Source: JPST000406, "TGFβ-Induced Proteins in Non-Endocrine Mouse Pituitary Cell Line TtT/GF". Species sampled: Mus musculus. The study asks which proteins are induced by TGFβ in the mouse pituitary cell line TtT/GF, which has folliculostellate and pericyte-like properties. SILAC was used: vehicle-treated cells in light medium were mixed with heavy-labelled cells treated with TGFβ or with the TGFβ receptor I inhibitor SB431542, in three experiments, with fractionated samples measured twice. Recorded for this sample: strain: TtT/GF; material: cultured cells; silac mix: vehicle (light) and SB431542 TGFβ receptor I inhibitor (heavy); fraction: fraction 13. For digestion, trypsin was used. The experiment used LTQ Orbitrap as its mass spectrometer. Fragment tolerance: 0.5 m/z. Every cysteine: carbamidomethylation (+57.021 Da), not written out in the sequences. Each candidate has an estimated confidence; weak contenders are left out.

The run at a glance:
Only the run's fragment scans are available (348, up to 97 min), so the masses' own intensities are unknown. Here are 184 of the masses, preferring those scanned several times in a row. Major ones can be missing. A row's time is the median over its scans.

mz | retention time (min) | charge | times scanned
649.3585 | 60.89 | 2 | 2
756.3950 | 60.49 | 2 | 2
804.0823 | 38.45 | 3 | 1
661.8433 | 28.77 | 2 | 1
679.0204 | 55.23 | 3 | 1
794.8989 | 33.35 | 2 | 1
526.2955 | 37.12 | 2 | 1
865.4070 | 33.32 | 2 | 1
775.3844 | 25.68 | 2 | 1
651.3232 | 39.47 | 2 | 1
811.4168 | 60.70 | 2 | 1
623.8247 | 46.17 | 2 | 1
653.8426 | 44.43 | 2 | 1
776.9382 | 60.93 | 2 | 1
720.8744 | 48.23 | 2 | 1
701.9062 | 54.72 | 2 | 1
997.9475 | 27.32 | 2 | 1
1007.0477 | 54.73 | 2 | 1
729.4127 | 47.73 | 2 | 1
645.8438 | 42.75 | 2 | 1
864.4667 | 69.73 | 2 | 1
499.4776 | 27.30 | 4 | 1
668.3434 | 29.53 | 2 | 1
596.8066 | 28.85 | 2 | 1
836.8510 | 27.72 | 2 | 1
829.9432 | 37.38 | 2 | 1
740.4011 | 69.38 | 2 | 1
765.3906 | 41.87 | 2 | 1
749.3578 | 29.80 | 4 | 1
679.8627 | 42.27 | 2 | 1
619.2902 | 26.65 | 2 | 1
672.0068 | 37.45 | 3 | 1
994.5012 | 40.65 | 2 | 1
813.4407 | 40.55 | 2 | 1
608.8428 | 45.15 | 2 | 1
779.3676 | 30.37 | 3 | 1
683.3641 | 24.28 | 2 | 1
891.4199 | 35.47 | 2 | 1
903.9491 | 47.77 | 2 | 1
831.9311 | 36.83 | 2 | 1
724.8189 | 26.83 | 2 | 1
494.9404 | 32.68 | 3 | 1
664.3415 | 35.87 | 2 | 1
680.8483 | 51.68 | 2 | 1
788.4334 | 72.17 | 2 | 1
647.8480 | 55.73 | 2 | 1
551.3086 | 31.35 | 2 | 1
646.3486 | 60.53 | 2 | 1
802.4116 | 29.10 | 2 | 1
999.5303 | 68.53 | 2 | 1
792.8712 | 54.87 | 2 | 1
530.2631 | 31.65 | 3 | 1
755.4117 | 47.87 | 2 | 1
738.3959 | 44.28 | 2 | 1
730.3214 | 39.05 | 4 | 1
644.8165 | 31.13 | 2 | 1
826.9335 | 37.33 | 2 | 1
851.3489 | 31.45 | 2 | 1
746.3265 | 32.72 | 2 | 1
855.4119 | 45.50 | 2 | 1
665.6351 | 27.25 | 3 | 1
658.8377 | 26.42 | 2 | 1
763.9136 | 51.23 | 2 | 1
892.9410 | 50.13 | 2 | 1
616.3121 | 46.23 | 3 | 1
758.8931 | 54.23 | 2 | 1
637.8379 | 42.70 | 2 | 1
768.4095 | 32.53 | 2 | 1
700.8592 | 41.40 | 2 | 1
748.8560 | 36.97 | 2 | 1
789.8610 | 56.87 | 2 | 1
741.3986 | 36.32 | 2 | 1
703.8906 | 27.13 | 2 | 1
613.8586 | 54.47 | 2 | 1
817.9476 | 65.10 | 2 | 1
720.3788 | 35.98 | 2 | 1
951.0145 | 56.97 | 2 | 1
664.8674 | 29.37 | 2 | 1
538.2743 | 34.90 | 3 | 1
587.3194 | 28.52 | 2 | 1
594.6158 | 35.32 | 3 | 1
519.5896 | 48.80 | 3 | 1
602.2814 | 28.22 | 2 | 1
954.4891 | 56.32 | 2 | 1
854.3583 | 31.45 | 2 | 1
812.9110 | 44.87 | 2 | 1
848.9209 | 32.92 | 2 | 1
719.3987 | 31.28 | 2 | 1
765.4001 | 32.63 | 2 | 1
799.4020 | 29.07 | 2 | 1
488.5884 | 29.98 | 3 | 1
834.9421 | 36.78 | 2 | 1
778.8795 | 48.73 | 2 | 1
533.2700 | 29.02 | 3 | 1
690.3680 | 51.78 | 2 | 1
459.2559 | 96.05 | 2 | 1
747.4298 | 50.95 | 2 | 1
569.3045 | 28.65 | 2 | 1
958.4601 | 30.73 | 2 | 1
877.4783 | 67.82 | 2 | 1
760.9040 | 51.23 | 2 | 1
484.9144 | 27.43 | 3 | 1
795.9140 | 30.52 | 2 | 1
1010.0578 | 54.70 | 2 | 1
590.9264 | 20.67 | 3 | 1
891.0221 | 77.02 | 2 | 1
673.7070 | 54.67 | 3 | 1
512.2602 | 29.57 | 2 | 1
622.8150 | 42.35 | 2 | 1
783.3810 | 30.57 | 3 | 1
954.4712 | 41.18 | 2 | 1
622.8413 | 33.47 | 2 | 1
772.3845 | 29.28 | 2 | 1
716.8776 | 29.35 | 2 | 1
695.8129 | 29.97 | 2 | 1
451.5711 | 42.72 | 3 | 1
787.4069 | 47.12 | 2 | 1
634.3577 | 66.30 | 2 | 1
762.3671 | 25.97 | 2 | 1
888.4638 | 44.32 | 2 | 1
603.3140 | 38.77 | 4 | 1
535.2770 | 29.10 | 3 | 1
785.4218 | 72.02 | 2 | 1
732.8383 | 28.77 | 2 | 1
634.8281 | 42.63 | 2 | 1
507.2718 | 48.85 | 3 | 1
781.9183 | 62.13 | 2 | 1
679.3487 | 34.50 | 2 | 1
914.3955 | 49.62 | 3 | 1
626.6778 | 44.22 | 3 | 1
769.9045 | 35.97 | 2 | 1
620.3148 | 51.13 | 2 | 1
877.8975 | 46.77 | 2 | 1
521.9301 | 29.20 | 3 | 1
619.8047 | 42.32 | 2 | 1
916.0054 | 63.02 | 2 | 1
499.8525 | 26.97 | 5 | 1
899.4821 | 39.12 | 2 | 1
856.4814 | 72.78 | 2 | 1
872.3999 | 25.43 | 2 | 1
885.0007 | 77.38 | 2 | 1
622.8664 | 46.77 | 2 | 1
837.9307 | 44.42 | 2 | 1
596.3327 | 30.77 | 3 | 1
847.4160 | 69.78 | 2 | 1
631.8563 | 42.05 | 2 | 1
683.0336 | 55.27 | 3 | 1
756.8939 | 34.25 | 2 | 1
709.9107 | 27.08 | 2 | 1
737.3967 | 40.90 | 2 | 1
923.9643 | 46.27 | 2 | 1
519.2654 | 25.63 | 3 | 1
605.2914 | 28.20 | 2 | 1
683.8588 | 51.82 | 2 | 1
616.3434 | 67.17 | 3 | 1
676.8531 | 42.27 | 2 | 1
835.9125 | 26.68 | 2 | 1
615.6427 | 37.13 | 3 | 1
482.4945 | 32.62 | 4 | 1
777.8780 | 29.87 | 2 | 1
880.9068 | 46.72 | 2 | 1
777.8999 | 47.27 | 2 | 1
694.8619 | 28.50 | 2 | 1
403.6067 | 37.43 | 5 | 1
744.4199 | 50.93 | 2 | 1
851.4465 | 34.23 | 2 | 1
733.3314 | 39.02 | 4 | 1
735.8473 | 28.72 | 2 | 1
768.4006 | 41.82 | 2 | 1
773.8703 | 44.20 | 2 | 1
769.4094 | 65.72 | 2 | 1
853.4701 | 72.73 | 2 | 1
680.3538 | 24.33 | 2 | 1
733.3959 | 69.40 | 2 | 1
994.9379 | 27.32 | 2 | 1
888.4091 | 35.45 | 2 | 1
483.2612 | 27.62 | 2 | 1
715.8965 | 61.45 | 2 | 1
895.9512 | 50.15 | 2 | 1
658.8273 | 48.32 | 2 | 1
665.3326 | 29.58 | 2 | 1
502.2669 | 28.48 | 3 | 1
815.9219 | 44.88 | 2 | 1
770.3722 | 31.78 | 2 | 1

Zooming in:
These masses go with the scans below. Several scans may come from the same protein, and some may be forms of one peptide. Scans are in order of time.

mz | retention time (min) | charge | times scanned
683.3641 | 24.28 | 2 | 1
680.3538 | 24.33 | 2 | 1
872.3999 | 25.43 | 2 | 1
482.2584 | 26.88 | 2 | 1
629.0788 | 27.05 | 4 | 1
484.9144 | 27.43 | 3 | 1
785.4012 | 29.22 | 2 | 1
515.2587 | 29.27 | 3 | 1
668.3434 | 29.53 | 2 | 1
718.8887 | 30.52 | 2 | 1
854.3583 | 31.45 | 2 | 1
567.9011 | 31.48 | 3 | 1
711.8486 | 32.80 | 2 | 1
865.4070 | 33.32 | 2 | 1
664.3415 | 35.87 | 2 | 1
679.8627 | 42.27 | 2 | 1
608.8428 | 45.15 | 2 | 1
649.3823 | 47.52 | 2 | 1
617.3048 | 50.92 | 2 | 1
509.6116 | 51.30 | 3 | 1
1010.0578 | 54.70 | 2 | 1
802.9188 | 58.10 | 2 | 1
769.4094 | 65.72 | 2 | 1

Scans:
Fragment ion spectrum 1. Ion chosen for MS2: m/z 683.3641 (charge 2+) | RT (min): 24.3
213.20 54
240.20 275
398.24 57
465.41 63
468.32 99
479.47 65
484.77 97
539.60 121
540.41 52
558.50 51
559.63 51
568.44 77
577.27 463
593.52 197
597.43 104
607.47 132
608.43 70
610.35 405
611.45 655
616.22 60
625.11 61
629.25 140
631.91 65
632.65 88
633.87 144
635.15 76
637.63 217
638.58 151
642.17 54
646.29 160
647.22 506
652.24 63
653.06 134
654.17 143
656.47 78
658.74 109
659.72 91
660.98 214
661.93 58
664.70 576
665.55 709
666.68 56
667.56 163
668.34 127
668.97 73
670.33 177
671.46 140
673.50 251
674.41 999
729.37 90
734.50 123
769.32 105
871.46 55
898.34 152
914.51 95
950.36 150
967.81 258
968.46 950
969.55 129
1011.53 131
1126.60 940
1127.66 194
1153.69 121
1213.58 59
Ranking:
  VLGQPHHELDSK[Label:13C(6)] (0.99)
Labelled peaks: precursor-H2O²⁺ 674.41, y8 968.46, b10 1126.60, y10²⁺ 577.27, y2 240.20, b10+i 1127.66, b8 898.34, y11²⁺ 633.87, b11²⁺ 607.47, b9 1011.53, y8+i 969.55, y6 734.50, y10 1153.69, b7 769.32, y5 597.43, y4 468.32, y8²⁺ 484.77, y10-H2O²⁺ 568.44, b11 1213.58, b4 398.24, y7 871.46, b2 213.20

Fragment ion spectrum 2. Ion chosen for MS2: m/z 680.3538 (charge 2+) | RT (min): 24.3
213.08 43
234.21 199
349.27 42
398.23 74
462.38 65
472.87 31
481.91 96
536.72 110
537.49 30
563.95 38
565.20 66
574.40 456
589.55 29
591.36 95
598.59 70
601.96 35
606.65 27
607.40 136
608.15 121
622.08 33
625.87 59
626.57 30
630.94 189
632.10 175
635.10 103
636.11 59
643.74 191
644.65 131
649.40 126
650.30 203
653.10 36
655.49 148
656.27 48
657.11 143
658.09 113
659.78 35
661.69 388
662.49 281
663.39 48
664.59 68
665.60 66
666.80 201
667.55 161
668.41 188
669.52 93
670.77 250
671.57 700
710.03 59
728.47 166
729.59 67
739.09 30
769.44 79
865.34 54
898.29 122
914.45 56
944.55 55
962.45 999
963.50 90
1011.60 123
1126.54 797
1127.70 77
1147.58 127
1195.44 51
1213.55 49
Compared with scan 1, the neutral mass is about 6.02 Da lighter. The peaks in common include scan 1's b2, b4, b7, b8, b9, b10, b11 and b11²⁺. Shifted by that mass: that scan's y2 to 234.21, y4 to 462.38, y5 to 591.36, y6 to 728.47, y7 to 865.34.
Ranking:
  VLGQPHHELDSK (0.99)
Labelled peaks: y8 962.45, b10 1126.54, precursor-H2O²⁺ 671.57, y10²⁺ 574.40, y2 234.21, y11²⁺ 630.94, y6 728.47, b11²⁺ 607.40, y10 1147.58, b9 1011.60, b8 898.29, y8²⁺ 481.91, y5 591.36, y8+i 963.50, b7 769.44, b10+i 1127.70, b4 398.23, y6+i 729.59, y4 462.38, y8-H2O 944.55, y7 865.34, b11 1213.55, b2 213.08, y3 349.27

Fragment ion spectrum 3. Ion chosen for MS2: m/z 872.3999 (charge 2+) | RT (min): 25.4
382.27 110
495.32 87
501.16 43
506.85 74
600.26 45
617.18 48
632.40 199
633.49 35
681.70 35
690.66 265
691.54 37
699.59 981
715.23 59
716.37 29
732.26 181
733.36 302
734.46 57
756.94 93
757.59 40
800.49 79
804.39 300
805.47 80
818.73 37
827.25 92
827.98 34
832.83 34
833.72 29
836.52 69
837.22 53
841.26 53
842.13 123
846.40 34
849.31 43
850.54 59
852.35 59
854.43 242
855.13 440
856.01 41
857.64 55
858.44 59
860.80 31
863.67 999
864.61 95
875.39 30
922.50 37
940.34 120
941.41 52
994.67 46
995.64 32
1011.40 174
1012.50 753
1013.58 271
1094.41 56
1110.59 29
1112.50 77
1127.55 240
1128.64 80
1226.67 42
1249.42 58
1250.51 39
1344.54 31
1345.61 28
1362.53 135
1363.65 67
Ranking:
  ACDGNVDHAATHISNR[Label:13C(6)] (0.99)
Labelled peaks: precursor-H2O²⁺ 863.67, y13²⁺ 699.59, y9 1012.50, y6 733.36, y7 804.39, y9+i 1013.58, y10 1127.55, y5 632.40, b7 732.26, b10 1011.40, b13 1362.53, b9 940.34, y3 382.27, y14²⁺ 756.94, y4 495.32, y7+i 805.47, y10+i 1128.64, b11 1112.50, y9²⁺ 506.85, b13+i 1363.65, b7-NH3 715.23, y8-NH3 858.44, b8-NH3 852.35, b12 1249.42, y6+i 734.46, b11-H2O 1094.41, b9+i 941.41, b6 617.18, b6-NH3 600.26, b5-NH3 501.16, y11 1226.67, b12+i 1250.51, y5+i 633.49, b13-H2O 1344.54, y8 875.39, y10-NH3 1110.59

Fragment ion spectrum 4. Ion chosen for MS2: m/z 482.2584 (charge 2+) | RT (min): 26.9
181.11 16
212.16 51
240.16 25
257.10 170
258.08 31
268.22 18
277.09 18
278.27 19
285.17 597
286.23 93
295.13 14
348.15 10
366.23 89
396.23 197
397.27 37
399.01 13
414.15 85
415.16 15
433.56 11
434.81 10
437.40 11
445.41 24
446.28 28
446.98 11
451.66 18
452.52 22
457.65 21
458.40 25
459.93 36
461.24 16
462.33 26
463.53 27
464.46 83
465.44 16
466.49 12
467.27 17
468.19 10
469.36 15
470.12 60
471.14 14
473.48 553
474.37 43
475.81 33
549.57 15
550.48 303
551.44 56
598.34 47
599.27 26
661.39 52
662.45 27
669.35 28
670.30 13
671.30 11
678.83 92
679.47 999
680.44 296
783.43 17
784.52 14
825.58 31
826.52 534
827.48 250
Ranking:
  HFEALANR[Label:13C(6)] (0.99)
Labelled peaks: y6 679.47, b2 285.17, precursor-H2O²⁺ 473.48, y7 826.52, y5 550.48, y6+i 680.44, y7+i 827.48, b3-H2O 396.23, a2 257.10, y3 366.23, b3 414.15, y5+i 551.44, y6-H2O 661.39, b5 598.34, b3-H2O+i 397.27, b6 669.35, y4-NH3 462.33, y4²⁺ 240.16, b3+i 415.16, b6+i 670.30

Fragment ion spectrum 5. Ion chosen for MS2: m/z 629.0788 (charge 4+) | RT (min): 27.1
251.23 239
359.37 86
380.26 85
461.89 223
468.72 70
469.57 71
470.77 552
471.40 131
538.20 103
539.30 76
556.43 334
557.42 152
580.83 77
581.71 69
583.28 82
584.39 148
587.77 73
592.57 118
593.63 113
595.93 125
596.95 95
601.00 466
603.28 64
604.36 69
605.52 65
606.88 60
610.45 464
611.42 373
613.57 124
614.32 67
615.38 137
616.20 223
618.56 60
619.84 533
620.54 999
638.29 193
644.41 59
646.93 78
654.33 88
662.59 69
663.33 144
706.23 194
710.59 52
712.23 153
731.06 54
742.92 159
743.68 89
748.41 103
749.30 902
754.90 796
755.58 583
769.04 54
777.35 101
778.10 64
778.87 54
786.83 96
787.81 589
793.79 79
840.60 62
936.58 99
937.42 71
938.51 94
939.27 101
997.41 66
Ranking:
  LHEEEPPQNMK[Label:13C(6)]PHPGSDK[Label:13C(6)]PLSK[Label:13C(6)] (0.99)
Labelled peaks: b13²⁺ or b21³⁺ 787.81, y9²⁺ 470.77, b2 251.23, b5 638.29, y19³⁺ or y13-NH3²⁺ 712.23, y5 584.39, y14²⁺ 777.35, y17²⁺ 938.51, b3 380.26, b10²⁺ 603.28

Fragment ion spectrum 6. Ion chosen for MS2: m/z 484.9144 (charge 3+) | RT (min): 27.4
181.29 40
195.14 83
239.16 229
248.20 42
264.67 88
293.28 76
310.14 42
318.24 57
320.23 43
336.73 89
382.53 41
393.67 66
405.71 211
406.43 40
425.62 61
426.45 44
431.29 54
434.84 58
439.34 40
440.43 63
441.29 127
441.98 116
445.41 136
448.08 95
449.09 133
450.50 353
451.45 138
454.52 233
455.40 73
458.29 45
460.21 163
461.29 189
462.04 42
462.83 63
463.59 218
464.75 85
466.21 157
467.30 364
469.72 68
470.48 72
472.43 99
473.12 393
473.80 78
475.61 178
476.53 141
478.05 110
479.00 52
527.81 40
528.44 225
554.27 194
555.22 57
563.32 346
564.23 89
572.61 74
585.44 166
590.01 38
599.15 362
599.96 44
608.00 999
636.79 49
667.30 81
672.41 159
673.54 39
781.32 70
Ranking:
  THAEDLNSGPLHR[Label:13C(6)] (0.99)
Labelled peaks: y11²⁺ 608.00, y8²⁺ 450.50, y10-H2O²⁺ 563.32, b2 239.16, y4 528.44, b9²⁺ 463.59, y11³⁺ 405.71, b5 554.27, y5 585.44, y6 672.41, y6²⁺ 336.73, y4²⁺ 264.67, b6 667.30, b7 781.32, y7²⁺ 393.67, b8²⁺ 434.84, b5+i 555.22, y2 318.24, y3 431.29, b3 310.14, y1 181.29, b4 439.34, y6+i 673.54

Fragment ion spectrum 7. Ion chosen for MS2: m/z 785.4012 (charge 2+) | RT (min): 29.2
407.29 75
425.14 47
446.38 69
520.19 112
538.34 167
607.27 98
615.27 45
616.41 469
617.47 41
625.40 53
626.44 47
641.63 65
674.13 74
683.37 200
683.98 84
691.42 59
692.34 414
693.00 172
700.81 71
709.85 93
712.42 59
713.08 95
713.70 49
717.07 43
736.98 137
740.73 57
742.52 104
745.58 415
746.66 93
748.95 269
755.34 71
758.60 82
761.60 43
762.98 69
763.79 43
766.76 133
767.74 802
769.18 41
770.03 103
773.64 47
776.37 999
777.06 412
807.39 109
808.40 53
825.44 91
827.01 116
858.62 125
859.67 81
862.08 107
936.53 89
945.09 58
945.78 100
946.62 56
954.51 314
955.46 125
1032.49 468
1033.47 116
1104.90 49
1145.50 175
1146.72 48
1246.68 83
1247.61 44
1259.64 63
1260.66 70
Ranking:
  ADHTLSSLEPAHSAK[Label:13C(6)] (0.99)
Labelled peaks: precursor-H2O²⁺ 776.37, y6 616.41, y10 1032.49, y7 745.58, y13²⁺ 692.34, b9 954.51, y11 1145.50, b5 538.34, y8 858.62, b9+i 955.46, b5-H2O 520.19, b8-H2O 807.39, y9 945.78, b6-H2O 607.27, y7+i 746.66, b8 825.44, b9-H2O 936.53, y12 1246.68, y8+i 859.67, b4-H2O 407.29, b12 1259.64, b7 712.42, y9+i 946.62, b8-H2O+i 808.40, b6 625.40, b4 425.14, y12+i 1247.61, y6+i 617.47

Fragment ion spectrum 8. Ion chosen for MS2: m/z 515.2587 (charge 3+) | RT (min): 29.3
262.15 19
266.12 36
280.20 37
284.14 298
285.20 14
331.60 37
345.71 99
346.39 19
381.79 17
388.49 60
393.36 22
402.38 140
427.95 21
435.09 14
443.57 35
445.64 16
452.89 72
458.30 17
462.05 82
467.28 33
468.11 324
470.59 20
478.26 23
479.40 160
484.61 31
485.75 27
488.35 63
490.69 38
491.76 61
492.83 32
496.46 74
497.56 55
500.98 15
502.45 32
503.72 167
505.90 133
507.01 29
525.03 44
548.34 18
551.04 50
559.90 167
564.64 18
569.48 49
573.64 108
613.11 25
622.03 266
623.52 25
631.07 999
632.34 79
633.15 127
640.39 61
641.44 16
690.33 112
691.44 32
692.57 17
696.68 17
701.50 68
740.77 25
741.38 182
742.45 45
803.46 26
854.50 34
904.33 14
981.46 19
Ranking:
  AAHSEGHITAGLDMK[Label:13C(6)] (0.99)
Labelled peaks: b13²⁺ 631.07, y13³⁺ 468.11, y2 284.14, b13-H2O²⁺ 622.03, y7 741.38, b10-H2O²⁺ 479.40, b8²⁺ 402.38, y12²⁺ 633.15, b7 690.33, b12²⁺ 573.64, b7²⁺ 345.71, y9²⁺ 496.46, b9²⁺ 452.89, y13²⁺ 701.50, b10²⁺ 488.35, y6 640.39, y5 569.48, y7+i 742.45, y10²⁺ 525.03, b3 280.20, y8 854.50, b7+i 691.44, b8 803.46, b5-H2O 478.26, y8²⁺ 427.95, y6+i 641.44

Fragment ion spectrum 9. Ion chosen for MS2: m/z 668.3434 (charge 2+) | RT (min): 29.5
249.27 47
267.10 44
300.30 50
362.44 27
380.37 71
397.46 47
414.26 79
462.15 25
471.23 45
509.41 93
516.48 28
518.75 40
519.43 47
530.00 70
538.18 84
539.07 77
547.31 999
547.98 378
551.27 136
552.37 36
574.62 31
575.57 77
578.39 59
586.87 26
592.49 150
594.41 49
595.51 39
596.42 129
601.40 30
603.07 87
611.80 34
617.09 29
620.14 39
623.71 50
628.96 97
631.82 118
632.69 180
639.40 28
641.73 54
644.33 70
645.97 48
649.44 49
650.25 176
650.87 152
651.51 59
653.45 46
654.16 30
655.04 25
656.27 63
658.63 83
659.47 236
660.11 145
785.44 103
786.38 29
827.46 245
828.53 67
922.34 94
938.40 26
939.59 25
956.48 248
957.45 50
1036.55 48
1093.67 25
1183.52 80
Ranking:
  LEHEYIHNFK[Label:13C(6)] (0.99)
Labelled peaks: y8²⁺ 547.31, y7 956.48, y6 827.46, precursor-H2O²⁺ 659.47, b9²⁺ 592.49, precursor-NH3²⁺ 660.11, y4 551.27, b6 785.44, b7 922.34, b4 509.41, b9 1183.52, y3 414.26, a5 644.33, y6+i 828.53, y2 300.30, y7+i 957.45, b8 1036.55, y4+i 552.37, y9²⁺ 611.80, b6+i 786.38, y7-H2O 938.40, y8 1093.67

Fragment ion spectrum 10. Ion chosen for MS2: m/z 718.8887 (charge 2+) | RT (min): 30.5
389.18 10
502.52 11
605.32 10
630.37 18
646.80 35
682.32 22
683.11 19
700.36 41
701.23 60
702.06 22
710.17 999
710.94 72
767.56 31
Ranking:
  QVEEALHQLHAR[Label:13C(6)] (0.90)
Labelled peaks: precursor-H2O²⁺ 710.17, y6 767.56, y5 630.37

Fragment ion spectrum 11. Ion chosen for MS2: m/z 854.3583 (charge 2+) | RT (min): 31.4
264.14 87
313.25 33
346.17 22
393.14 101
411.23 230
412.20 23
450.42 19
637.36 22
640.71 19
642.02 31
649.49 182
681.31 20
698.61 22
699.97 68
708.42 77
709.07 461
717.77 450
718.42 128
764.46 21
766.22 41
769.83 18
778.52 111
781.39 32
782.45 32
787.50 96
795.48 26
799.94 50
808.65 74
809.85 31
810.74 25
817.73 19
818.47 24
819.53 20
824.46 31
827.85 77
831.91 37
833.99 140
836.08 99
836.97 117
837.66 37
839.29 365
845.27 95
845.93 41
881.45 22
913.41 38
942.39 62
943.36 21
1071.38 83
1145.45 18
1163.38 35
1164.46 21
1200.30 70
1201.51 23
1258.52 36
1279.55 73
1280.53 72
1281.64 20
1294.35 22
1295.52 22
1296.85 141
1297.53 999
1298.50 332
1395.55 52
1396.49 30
Ranking:
  SWHPEEFNCAHCK[Label:13C(6)] (0.99)
Labelled peaks: y10 1297.53, y11-H2O²⁺ 709.07, y11²⁺ 717.77, y10+i 1298.50, b3 411.23, y10²⁺ 649.49, b12²⁺ 778.52, b3-H2O 393.14, precursor-H2O²⁺ 845.27, y8 1071.38, y10-H2O 1279.55, y7 942.39, b11 1395.55, b6 766.22, b7 913.41, b10 1258.52, y2 313.25, b11+i 1396.49, y6 795.48, b3+i 412.20, b5 637.36, y7+i 943.36, y5 681.31

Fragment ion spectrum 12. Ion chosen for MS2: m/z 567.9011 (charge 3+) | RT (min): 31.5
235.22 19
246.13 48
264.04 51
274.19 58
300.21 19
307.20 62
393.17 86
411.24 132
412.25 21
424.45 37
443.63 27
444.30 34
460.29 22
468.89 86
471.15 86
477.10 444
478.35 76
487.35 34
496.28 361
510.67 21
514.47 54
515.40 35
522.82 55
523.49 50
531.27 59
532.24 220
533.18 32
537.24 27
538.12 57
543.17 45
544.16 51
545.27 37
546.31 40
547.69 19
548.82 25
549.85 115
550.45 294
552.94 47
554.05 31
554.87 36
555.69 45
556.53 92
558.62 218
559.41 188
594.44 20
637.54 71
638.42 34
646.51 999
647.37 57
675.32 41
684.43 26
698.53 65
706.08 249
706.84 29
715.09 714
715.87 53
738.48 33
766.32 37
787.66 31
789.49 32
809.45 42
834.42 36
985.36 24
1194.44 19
Against scan 11, this peptide measures about 6.02 Da lighter. Shared peaks include that scan's b3 and b6. Shifted by that mass, divided by the ion's charge: that scan's y2 to 307.20, y5 to 675.32, y6 to 789.49, y10²⁺ to 646.51, y11²⁺ to 715.09.
Ranking:
  SWHPEEFNCAHCK (0.99)
Labelled peaks: y10²⁺ 646.51, y11²⁺ 715.09, y11³⁺ 477.10, y11-H2O²⁺ 706.08, b3 411.24, b3-H2O or y9-H2O³⁺ 393.17, y7²⁺ 468.89, y11-H2O³⁺ 471.15, b11²⁺ 698.53, y2 307.20, b2 274.19, b8²⁺ 514.47, a2 246.13, y5 675.32, b6 766.32, y3 444.30, y6 789.49, b3+i 412.25, y9 1194.44

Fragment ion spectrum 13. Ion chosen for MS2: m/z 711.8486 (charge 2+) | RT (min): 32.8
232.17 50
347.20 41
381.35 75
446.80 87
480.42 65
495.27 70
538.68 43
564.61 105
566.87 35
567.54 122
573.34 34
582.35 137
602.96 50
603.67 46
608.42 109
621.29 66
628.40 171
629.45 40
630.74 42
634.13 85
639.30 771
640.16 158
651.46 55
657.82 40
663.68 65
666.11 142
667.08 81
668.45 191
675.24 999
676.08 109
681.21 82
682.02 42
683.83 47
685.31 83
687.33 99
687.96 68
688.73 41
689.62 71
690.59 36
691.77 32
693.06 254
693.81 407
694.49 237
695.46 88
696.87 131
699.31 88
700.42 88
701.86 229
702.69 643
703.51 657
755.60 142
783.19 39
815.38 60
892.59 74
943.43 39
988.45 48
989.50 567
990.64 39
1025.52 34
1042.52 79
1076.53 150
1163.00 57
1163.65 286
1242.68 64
Ranking:
  CVSSPHFQVAER[Label:13C(6)] (0.99)
Labelled peaks: precursor-H2O²⁺ 702.69, y8 989.50, y10 1163.65, b6 668.45, y9 1076.53, y6 755.60, y10²⁺ 582.35, y5 608.42, y7²⁺ 446.80, b9 1042.52, y3 381.35, y7 892.59, y8²⁺ 495.27, y4 480.42, b11 1242.68, b7 815.38, a2 232.17, b3 347.20, b8 943.43, y8+i 990.64, b9-NH3 1025.52

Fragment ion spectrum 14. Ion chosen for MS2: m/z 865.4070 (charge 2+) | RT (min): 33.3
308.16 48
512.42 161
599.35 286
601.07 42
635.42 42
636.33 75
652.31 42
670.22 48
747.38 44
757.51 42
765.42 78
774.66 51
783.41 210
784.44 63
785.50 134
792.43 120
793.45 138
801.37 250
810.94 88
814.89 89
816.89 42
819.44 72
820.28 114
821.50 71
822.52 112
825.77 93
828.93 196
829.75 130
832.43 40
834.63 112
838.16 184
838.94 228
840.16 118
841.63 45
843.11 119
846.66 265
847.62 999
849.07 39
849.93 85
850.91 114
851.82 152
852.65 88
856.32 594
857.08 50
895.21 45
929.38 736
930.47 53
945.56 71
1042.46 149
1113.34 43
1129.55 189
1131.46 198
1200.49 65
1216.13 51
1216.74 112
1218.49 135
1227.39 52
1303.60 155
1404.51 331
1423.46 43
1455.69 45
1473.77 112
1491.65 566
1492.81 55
Ranking:
  THSTSSSIGSGESPFSR[Label:13C(6)] (0.99)
Labelled peaks: y9 929.38, precursor-H2O²⁺ 856.32, y15 1491.65, y14 1404.51, y5 599.35, b8 801.37, b8-H2O 783.41, b12 1131.46, y11 1129.55, y13 1303.60, y10 1042.46, b13 1218.49, y7 785.50, y12 1216.74, y16²⁺ 814.89, b10 945.56, b13-H2O 1200.49, b8-H2O+i 784.44, y15+i 1492.81, y9+i 930.47, b7-H2O 670.22, b3-H2O 308.16, b12-H2O 1113.34, y13²⁺ 652.31

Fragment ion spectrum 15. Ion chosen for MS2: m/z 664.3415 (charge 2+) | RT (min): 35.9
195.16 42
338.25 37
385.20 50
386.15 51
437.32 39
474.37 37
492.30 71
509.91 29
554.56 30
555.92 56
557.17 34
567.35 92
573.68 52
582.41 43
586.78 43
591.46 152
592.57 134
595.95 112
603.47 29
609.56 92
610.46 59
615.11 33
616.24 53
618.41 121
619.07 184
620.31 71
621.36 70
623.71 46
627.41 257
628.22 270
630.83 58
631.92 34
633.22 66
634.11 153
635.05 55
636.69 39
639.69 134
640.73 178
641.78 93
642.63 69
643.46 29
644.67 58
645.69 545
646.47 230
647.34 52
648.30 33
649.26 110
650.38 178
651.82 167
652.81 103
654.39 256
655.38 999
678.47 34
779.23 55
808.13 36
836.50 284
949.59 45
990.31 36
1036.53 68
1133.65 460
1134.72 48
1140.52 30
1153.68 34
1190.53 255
Ranking:
  HGPSLGENVVYR (0.99)
Labelled peaks: precursor-H2O²⁺ 655.38, y10 1133.65, y7 836.50, y11 1190.53, y5 650.38, y11²⁺ 595.95, y10²⁺ 567.35, b5 492.30, y9 1036.53, y10+i 1134.72, y8 949.59, b2 195.16, y3 437.32, y2 338.25, b5-H2O 474.37, b7 678.47, b11 1153.68

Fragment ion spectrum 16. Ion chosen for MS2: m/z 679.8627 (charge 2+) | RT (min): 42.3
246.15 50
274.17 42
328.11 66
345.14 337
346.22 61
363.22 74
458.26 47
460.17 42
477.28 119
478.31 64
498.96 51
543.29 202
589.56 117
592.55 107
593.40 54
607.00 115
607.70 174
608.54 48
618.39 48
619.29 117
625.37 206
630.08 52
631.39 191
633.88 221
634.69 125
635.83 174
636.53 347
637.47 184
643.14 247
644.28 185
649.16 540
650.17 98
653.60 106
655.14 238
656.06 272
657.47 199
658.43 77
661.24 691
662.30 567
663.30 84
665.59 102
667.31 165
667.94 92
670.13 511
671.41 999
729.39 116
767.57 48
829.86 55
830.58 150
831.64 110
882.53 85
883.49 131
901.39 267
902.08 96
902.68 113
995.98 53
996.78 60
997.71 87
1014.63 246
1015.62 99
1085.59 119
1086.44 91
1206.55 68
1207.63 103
Ranking:
  CLALATHDNPLK[Label:13C(6)] (0.99)
Labelled peaks: b3 345.14, y8 901.39, y9 1014.63, y10²⁺ 543.29, y7 830.58, y8-H2O 883.49, y4 477.28, y10 1085.59, y6 729.39, y5 592.55, y9+i 1015.62, y10+i 1086.44, b8 882.53, y3 363.22, b11 1206.55, b3-NH3 328.11, y5+i 593.40, a2 246.15, b7 767.57, b4 458.26, b2 274.17, y4-NH3 460.17

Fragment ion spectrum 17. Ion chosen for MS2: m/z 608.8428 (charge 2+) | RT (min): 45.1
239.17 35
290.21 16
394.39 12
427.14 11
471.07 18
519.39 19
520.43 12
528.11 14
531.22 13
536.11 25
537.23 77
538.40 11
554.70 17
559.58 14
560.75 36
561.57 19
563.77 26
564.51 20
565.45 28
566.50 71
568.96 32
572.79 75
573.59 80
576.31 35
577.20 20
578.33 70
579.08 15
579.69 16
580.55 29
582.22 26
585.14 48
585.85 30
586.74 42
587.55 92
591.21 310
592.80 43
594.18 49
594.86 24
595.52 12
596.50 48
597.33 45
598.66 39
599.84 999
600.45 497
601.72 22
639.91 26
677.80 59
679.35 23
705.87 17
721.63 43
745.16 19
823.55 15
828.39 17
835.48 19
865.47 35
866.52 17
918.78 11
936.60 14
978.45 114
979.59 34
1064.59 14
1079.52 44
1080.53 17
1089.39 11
Ranking:
  HTLGEVWIQK[Label:13C(6)] (0.90)
Labelled peaks: precursor-H2O²⁺ 599.84, y8 978.45, y9 1079.52, b2 239.17, y7 865.47, y8+i 979.59, y5 679.35, y9+i 1080.53, y7+i 866.52

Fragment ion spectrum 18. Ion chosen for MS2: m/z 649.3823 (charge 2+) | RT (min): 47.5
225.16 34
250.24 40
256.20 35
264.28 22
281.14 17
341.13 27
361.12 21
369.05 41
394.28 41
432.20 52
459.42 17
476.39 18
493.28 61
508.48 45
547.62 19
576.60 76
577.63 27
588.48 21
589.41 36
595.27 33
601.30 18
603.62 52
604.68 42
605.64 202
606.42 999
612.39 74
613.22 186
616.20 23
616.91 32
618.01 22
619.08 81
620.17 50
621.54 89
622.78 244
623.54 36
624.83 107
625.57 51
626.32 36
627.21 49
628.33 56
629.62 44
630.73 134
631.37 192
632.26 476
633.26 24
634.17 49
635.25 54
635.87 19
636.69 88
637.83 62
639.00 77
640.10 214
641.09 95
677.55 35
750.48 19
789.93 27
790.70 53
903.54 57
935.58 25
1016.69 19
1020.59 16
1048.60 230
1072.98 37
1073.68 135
Ranking:
  SHGLLIEQGIPK[Label:13C(6)] (0.99)
Labelled peaks: b10 1048.60, y10 1073.68, b6 621.54, y8 903.54, y2 250.24, y6 677.55, b2 225.16, b9 935.58, b3-H2O 264.28, y9 1016.69, b7 750.48

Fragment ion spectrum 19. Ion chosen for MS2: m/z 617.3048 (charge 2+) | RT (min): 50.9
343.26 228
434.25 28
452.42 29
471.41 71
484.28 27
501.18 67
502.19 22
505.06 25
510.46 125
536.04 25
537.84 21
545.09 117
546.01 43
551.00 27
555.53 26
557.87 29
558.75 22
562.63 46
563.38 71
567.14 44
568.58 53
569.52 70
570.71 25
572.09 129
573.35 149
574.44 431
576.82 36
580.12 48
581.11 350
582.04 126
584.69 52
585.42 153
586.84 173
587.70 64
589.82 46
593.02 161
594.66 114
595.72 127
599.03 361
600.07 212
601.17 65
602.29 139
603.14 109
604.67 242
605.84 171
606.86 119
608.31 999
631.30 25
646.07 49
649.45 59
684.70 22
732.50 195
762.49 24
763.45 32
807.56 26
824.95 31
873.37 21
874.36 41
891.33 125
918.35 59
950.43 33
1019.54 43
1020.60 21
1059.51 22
Ranking: unassigned

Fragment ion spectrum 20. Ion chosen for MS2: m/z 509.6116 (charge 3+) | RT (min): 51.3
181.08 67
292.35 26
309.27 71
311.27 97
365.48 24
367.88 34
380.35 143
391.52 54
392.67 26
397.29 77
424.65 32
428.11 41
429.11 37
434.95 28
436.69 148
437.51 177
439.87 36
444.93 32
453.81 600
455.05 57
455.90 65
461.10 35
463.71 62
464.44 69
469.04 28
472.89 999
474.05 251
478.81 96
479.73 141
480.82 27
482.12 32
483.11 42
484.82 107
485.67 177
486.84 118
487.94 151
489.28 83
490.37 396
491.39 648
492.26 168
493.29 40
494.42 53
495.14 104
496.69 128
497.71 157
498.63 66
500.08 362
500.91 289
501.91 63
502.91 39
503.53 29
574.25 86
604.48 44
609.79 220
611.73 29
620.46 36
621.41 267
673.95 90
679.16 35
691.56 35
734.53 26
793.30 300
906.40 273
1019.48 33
Ranking:
  HEMLPANLIQAQR[Label:13C(6)] (0.99)
Labelled peaks: b8²⁺ 453.81, y4-H2O 490.37, b7 793.30, b8 906.40, y5 621.41, b11²⁺ 609.79, y3 380.35, y5²⁺ 311.27, b12²⁺ 673.95, b10²⁺ 574.25, b7²⁺ 397.29, y2 309.27, y1 181.08, y6²⁺ 367.88, b9 1019.48, y6 734.53

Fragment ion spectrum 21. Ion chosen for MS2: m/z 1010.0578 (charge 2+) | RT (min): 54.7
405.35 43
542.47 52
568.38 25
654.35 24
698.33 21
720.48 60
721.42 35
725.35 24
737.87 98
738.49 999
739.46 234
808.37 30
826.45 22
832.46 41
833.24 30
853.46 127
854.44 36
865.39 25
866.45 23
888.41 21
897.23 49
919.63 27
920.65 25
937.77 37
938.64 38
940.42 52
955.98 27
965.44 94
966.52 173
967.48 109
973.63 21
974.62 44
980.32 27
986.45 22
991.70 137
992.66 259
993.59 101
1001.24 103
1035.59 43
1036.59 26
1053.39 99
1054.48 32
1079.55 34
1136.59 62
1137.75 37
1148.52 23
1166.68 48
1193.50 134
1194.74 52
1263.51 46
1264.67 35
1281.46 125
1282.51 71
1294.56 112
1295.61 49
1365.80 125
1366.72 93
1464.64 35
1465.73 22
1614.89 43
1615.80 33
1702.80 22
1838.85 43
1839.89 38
Ranking:
  LLEAQVATGGIIDPVHSHR[Label:13C(6)] (0.99)
Labelled peaks: y6 738.49, y6+i 739.46, y8 966.52, y11 1193.50, y7 853.46, y13 1365.80, b13 1281.46, y12 1294.56, y8+i 967.48, precursor-H2O²⁺ 1001.24, b11 1053.39, y13+i 1366.72, b13+i 1282.51, y10 1136.59, y6-H2O 720.48, y4 542.47, b10 940.42, y17²⁺ 897.23, y12+i 1295.61, b12 1166.68, b11-H2O 1035.59, y3 405.35, b18 1838.85, b16 1614.89, y16²⁺ 832.46, b18+i 1839.89, y10+i 1137.75, y7+i 854.44, y14 1464.64, y9 1079.55, b16+i 1615.80, b11+i 1054.48, b8-H2O 808.37, b9-H2O 865.39, b7 725.35, b6 654.35, b12-H2O 1148.52, y14+i 1465.73, b8 826.45

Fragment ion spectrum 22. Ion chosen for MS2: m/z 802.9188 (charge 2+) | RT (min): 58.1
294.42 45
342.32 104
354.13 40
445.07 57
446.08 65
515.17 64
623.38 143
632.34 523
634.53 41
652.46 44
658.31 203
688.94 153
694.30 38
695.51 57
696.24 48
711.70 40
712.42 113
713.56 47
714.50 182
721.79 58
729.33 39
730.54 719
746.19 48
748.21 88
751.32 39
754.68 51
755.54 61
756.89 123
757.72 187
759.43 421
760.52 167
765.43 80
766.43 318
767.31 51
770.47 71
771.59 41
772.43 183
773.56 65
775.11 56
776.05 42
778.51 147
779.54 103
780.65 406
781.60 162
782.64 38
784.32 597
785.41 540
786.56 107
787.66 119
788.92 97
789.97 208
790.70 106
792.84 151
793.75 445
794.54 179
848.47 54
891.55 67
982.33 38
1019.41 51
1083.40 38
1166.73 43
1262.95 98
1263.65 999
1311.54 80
Ranking:
  NNIPFQMHTVELR[Label:13C(6)] (0.99)
Labelled peaks: y10 1263.65, y10²⁺ 632.34, precursor-H2O²⁺ 793.75, b6 714.50, y11²⁺ 688.94, y5 623.38, b3 342.32, b11 1311.54, y7 891.55, b6-H2O 696.24, y12²⁺ 746.19, y2 294.42, y9 1166.73, b9 1083.40, b8 982.33

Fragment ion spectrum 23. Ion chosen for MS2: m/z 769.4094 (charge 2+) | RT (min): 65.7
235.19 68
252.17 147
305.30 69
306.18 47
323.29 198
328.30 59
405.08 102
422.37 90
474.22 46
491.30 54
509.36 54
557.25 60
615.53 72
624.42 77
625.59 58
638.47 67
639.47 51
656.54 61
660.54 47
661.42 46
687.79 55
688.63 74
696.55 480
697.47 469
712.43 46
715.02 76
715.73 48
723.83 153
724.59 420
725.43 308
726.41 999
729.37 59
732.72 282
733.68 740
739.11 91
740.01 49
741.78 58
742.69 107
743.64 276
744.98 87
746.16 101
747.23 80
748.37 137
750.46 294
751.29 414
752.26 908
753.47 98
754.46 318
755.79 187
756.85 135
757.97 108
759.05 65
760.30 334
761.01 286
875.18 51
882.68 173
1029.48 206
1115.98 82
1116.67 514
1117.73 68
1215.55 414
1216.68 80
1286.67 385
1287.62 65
Ranking:
  NHAVSFDPLFSAVK[Label:13C(6)] (0.99)
Labelled peaks: y10 1116.67, y11 or b11 1215.55, y12 or b12 1286.67, precursor-H2O²⁺ 760.30, y7-NH3 750.46, y9 1029.48, y3 or b3 323.29, y8 882.68, b2 or y2 252.17, b4-NH3 405.08, b4 422.37, y10+i 1117.73, b6-H2O 638.47, b6 656.54, y5 557.25, b5-H2O 491.30, b5 509.36, y13²⁺ 712.43

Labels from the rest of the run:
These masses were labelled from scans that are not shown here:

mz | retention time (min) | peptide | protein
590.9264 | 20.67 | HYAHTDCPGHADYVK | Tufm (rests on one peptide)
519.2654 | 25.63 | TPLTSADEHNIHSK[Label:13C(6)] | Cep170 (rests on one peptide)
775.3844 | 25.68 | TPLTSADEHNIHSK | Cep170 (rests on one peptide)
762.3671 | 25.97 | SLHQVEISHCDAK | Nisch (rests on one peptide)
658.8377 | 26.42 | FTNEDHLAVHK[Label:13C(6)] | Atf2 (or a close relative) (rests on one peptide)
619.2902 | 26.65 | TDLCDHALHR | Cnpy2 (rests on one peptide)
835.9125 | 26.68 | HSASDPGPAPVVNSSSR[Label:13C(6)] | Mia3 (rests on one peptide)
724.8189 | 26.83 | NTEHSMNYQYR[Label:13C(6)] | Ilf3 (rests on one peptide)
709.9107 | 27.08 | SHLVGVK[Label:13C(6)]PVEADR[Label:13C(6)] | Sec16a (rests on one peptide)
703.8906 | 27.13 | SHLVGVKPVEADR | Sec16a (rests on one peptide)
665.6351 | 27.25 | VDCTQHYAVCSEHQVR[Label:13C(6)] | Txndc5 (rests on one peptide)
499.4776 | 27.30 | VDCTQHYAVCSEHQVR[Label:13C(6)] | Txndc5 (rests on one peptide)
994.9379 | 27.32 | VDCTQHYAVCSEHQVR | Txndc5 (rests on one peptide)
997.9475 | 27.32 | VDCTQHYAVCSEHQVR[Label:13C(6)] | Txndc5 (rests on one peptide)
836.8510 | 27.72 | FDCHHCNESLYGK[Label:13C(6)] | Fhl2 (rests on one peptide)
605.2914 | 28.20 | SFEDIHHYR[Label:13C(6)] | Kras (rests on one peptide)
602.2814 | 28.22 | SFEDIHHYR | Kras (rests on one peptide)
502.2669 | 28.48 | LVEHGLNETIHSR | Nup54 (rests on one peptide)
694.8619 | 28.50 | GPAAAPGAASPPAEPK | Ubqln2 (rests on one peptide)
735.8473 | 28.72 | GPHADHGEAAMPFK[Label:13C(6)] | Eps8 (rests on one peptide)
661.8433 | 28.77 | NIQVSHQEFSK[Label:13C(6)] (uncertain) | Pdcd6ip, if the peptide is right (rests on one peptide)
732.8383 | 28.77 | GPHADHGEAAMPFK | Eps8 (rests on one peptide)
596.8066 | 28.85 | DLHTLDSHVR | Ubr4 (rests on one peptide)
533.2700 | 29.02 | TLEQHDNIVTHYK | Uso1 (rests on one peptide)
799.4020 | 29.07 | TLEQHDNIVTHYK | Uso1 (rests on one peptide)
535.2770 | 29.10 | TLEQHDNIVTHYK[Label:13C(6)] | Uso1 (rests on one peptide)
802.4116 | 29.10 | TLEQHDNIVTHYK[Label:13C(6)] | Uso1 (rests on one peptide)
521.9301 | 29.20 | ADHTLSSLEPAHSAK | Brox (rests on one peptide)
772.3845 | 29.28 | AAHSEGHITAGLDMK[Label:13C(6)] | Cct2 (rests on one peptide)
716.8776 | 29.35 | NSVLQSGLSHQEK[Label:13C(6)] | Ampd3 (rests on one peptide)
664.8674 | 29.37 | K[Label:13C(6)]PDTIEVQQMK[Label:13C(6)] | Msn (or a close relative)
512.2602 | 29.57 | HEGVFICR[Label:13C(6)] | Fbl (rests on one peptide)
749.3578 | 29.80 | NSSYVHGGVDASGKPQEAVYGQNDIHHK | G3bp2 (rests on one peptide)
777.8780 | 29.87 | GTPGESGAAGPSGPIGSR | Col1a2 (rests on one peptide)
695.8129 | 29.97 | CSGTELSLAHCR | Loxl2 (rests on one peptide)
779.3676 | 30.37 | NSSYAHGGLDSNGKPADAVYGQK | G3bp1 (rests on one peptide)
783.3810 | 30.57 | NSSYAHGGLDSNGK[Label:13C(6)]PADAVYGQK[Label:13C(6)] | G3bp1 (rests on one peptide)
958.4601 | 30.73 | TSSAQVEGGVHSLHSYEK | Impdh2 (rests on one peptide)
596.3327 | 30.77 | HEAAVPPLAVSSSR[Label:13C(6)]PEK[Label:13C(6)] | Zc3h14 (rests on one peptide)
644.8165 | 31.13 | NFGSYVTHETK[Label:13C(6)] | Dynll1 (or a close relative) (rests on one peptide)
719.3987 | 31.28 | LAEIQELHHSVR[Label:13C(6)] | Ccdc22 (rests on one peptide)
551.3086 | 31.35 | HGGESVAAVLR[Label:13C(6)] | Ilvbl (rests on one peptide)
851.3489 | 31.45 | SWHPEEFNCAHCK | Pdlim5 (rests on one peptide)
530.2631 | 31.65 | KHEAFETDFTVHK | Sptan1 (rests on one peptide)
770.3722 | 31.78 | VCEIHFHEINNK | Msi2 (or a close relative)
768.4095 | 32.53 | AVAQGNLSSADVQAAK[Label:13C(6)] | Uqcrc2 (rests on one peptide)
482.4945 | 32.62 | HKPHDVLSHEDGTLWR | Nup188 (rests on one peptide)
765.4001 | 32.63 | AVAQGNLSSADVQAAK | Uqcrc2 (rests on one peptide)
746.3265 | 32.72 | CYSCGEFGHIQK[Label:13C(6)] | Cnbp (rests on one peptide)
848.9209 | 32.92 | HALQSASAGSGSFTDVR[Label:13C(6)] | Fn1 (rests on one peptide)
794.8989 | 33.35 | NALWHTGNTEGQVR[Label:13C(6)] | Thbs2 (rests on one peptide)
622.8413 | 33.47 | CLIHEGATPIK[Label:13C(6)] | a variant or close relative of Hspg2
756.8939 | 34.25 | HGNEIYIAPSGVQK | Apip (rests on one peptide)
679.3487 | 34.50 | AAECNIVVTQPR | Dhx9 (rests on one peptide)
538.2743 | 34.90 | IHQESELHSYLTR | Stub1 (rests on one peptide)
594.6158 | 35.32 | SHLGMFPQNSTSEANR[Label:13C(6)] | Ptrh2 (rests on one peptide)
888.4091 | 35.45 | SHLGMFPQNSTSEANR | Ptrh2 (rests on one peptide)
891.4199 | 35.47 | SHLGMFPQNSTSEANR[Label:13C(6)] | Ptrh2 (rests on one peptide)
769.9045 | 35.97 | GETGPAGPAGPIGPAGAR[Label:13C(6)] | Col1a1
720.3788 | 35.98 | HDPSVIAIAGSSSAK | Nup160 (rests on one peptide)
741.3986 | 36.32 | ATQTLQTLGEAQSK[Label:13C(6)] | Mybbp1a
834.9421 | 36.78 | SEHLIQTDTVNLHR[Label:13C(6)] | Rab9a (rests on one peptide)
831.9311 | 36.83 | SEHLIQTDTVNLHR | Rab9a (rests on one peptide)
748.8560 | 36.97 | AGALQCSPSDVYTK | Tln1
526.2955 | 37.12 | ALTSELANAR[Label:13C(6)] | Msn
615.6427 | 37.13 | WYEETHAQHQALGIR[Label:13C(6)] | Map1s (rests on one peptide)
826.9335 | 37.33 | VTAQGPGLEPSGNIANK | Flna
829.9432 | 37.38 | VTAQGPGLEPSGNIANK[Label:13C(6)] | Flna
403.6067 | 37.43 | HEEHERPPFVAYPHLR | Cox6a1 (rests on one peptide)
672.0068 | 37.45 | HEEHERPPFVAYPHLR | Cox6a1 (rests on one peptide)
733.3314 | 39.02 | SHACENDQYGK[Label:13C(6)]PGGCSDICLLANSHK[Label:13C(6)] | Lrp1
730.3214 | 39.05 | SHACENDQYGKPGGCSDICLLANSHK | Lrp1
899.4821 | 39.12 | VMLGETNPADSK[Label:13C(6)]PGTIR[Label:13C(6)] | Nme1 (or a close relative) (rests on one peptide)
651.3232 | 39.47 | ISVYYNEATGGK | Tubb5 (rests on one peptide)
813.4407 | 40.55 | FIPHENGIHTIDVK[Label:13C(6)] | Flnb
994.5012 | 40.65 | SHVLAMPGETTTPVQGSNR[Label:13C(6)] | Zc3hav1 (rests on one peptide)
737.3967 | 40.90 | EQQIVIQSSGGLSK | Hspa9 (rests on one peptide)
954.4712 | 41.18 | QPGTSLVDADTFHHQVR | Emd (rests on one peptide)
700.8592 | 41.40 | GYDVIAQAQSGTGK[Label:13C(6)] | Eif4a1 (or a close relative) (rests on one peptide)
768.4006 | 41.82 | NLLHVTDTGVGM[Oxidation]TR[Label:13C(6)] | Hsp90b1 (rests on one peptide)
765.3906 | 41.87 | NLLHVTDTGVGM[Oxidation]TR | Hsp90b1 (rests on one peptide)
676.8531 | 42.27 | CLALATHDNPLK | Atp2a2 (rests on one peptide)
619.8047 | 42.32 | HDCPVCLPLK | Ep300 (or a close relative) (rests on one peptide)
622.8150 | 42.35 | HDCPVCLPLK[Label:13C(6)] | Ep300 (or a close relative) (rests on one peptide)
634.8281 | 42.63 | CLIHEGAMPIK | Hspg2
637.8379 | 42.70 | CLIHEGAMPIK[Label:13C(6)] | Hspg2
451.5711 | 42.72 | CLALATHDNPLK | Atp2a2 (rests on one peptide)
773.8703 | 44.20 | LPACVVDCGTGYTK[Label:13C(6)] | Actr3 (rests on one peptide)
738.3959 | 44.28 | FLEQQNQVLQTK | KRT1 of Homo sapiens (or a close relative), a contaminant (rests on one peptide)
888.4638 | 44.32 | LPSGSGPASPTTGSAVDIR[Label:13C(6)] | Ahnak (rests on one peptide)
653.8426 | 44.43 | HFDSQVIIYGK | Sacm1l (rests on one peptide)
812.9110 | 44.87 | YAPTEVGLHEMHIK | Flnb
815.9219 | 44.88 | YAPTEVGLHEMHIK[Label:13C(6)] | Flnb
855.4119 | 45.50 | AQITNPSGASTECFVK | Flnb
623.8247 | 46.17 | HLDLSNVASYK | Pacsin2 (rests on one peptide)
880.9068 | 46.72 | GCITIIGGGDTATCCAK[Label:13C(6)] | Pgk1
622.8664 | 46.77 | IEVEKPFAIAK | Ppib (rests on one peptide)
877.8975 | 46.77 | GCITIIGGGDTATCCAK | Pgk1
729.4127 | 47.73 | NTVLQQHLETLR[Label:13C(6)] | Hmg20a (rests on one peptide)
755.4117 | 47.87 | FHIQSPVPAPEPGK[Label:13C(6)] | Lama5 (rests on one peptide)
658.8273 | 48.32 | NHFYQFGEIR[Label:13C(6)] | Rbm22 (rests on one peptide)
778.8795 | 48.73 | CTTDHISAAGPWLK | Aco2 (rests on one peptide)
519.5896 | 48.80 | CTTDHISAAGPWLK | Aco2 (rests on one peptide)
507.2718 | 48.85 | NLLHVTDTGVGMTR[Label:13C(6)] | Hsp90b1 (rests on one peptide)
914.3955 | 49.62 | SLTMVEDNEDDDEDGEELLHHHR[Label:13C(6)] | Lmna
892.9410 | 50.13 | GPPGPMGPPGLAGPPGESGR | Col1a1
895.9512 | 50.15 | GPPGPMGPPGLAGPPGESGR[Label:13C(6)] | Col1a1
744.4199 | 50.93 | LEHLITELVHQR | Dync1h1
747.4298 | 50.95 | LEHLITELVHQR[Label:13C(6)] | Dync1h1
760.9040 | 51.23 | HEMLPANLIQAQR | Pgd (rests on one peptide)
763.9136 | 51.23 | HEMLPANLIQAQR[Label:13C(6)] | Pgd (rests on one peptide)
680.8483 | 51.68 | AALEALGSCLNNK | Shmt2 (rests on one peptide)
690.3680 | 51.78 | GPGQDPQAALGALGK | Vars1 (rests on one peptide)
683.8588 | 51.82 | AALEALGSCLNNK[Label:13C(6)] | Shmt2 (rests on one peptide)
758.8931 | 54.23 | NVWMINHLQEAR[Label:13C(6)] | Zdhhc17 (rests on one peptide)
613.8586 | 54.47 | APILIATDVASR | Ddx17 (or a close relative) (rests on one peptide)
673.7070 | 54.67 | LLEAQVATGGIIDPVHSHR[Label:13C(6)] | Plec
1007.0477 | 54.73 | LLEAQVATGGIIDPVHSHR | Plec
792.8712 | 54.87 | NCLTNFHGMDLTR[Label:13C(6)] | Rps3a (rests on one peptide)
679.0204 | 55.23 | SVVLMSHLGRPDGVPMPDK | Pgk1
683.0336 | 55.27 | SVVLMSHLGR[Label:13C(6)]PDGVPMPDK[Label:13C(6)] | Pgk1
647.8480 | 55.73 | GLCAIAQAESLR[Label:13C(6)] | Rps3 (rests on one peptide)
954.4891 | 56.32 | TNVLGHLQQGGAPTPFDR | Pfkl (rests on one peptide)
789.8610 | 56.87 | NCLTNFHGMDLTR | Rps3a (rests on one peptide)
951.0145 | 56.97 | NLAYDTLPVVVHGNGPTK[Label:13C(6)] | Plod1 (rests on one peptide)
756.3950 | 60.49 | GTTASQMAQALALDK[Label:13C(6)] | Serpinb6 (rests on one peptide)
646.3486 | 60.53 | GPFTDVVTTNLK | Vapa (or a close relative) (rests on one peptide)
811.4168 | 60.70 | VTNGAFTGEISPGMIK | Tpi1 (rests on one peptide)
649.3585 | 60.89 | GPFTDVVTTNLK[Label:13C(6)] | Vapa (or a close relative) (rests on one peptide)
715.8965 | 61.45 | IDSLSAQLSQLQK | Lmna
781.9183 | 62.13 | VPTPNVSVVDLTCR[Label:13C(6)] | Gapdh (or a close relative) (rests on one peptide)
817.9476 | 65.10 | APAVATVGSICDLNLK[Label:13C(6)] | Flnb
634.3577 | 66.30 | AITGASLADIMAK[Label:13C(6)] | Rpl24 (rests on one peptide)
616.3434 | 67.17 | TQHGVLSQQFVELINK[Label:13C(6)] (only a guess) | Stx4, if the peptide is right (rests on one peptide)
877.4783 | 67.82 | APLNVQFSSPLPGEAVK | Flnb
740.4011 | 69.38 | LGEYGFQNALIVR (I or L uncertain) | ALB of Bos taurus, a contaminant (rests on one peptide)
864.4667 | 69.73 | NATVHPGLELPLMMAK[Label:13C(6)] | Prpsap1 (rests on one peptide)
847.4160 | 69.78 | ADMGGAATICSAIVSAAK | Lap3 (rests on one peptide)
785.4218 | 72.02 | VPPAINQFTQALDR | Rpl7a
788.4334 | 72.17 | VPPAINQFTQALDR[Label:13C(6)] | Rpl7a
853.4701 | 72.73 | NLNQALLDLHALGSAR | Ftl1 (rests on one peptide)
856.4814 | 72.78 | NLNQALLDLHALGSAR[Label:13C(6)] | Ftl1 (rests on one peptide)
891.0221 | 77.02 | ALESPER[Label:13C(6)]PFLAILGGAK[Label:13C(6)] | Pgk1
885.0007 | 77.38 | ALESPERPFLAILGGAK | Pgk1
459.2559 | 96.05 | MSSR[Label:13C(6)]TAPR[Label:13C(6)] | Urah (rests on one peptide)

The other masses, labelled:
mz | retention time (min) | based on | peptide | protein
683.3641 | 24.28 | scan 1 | VLGQPHHELDSK[Label:13C(6)] | Msi2
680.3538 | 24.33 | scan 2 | VLGQPHHELDSK | Msi2
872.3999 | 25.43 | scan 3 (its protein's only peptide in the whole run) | ACDGNVDHAATHISNR[Label:13C(6)] | Nub1 (rests on one peptide)
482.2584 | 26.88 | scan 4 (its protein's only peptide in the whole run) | HFEALANR[Label:13C(6)] | Sec23a (rests on one peptide)
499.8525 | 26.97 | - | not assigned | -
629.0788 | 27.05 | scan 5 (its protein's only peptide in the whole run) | LHEEEPPQNMK[Label:13C(6)]PHPGSDK[Label:13C(6)]PLSK[Label:13C(6)] | Eif2a (rests on one peptide)
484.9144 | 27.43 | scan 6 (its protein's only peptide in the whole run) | THAEDLNSGPLHR[Label:13C(6)] | Fer (rests on one peptide)
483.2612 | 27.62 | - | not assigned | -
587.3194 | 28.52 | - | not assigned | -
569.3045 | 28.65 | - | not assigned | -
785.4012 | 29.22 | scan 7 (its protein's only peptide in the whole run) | ADHTLSSLEPAHSAK[Label:13C(6)] | Brox (rests on one peptide)
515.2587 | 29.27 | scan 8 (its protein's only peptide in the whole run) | AAHSEGHITAGLDMK[Label:13C(6)] | Cct2 (rests on one peptide)
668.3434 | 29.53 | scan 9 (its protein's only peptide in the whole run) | LEHEYIHNFK[Label:13C(6)] | Mapre3 (or a close relative) (rests on one peptide)
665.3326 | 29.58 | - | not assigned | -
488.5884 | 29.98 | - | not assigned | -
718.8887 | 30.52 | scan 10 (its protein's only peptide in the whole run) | QVEEALHQLHAR[Label:13C(6)] | Psmd9 (rests on one peptide)
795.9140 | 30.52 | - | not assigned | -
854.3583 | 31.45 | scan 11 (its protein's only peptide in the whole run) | SWHPEEFNCAHCK[Label:13C(6)] | Pdlim5 (rests on one peptide)
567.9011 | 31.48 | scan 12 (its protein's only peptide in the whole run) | SWHPEEFNCAHCK | Pdlim5 (rests on one peptide)
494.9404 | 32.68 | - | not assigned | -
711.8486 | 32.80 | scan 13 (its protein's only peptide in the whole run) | CVSSPHFQVAER[Label:13C(6)] | Ppp2r5d (or a close relative) (rests on one peptide)
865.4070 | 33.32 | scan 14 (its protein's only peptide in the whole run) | THSTSSSIGSGESPFSR[Label:13C(6)] | Ndrg3 (rests on one peptide)
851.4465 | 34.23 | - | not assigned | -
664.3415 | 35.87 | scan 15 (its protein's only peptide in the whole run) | HGPSLGENVVYR | Lats1 (rests on one peptide)
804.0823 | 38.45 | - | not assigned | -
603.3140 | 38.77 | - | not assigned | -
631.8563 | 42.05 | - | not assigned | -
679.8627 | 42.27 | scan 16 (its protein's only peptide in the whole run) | CLALATHDNPLK[Label:13C(6)] | Atp2a2 (rests on one peptide)
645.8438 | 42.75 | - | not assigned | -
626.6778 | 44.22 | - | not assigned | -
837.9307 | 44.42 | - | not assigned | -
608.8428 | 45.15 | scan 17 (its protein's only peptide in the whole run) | HTLGEVWIQK[Label:13C(6)] | Nmd3 (rests on one peptide)
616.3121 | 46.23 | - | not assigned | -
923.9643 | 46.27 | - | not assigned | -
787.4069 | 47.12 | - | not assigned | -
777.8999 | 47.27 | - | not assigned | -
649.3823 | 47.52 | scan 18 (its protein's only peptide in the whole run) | SHGLLIEQGIPK[Label:13C(6)] | Nt5c3a (rests on one peptide)
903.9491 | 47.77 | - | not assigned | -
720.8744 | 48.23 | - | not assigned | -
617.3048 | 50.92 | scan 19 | not assigned | -
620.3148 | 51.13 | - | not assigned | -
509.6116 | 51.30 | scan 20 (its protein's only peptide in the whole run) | HEMLPANLIQAQR[Label:13C(6)] | Pgd (rests on one peptide)
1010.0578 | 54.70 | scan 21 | LLEAQVATGGIIDPVHSHR[Label:13C(6)] | Plec
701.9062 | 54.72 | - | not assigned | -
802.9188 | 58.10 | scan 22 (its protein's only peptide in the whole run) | NNIPFQMHTVELR[Label:13C(6)] | Gstt1 (rests on one peptide)
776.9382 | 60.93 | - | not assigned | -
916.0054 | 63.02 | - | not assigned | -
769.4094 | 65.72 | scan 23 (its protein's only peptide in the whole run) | NHAVSFDPLFSAVK[Label:13C(6)] | Naalad2 (rests on one peptide)
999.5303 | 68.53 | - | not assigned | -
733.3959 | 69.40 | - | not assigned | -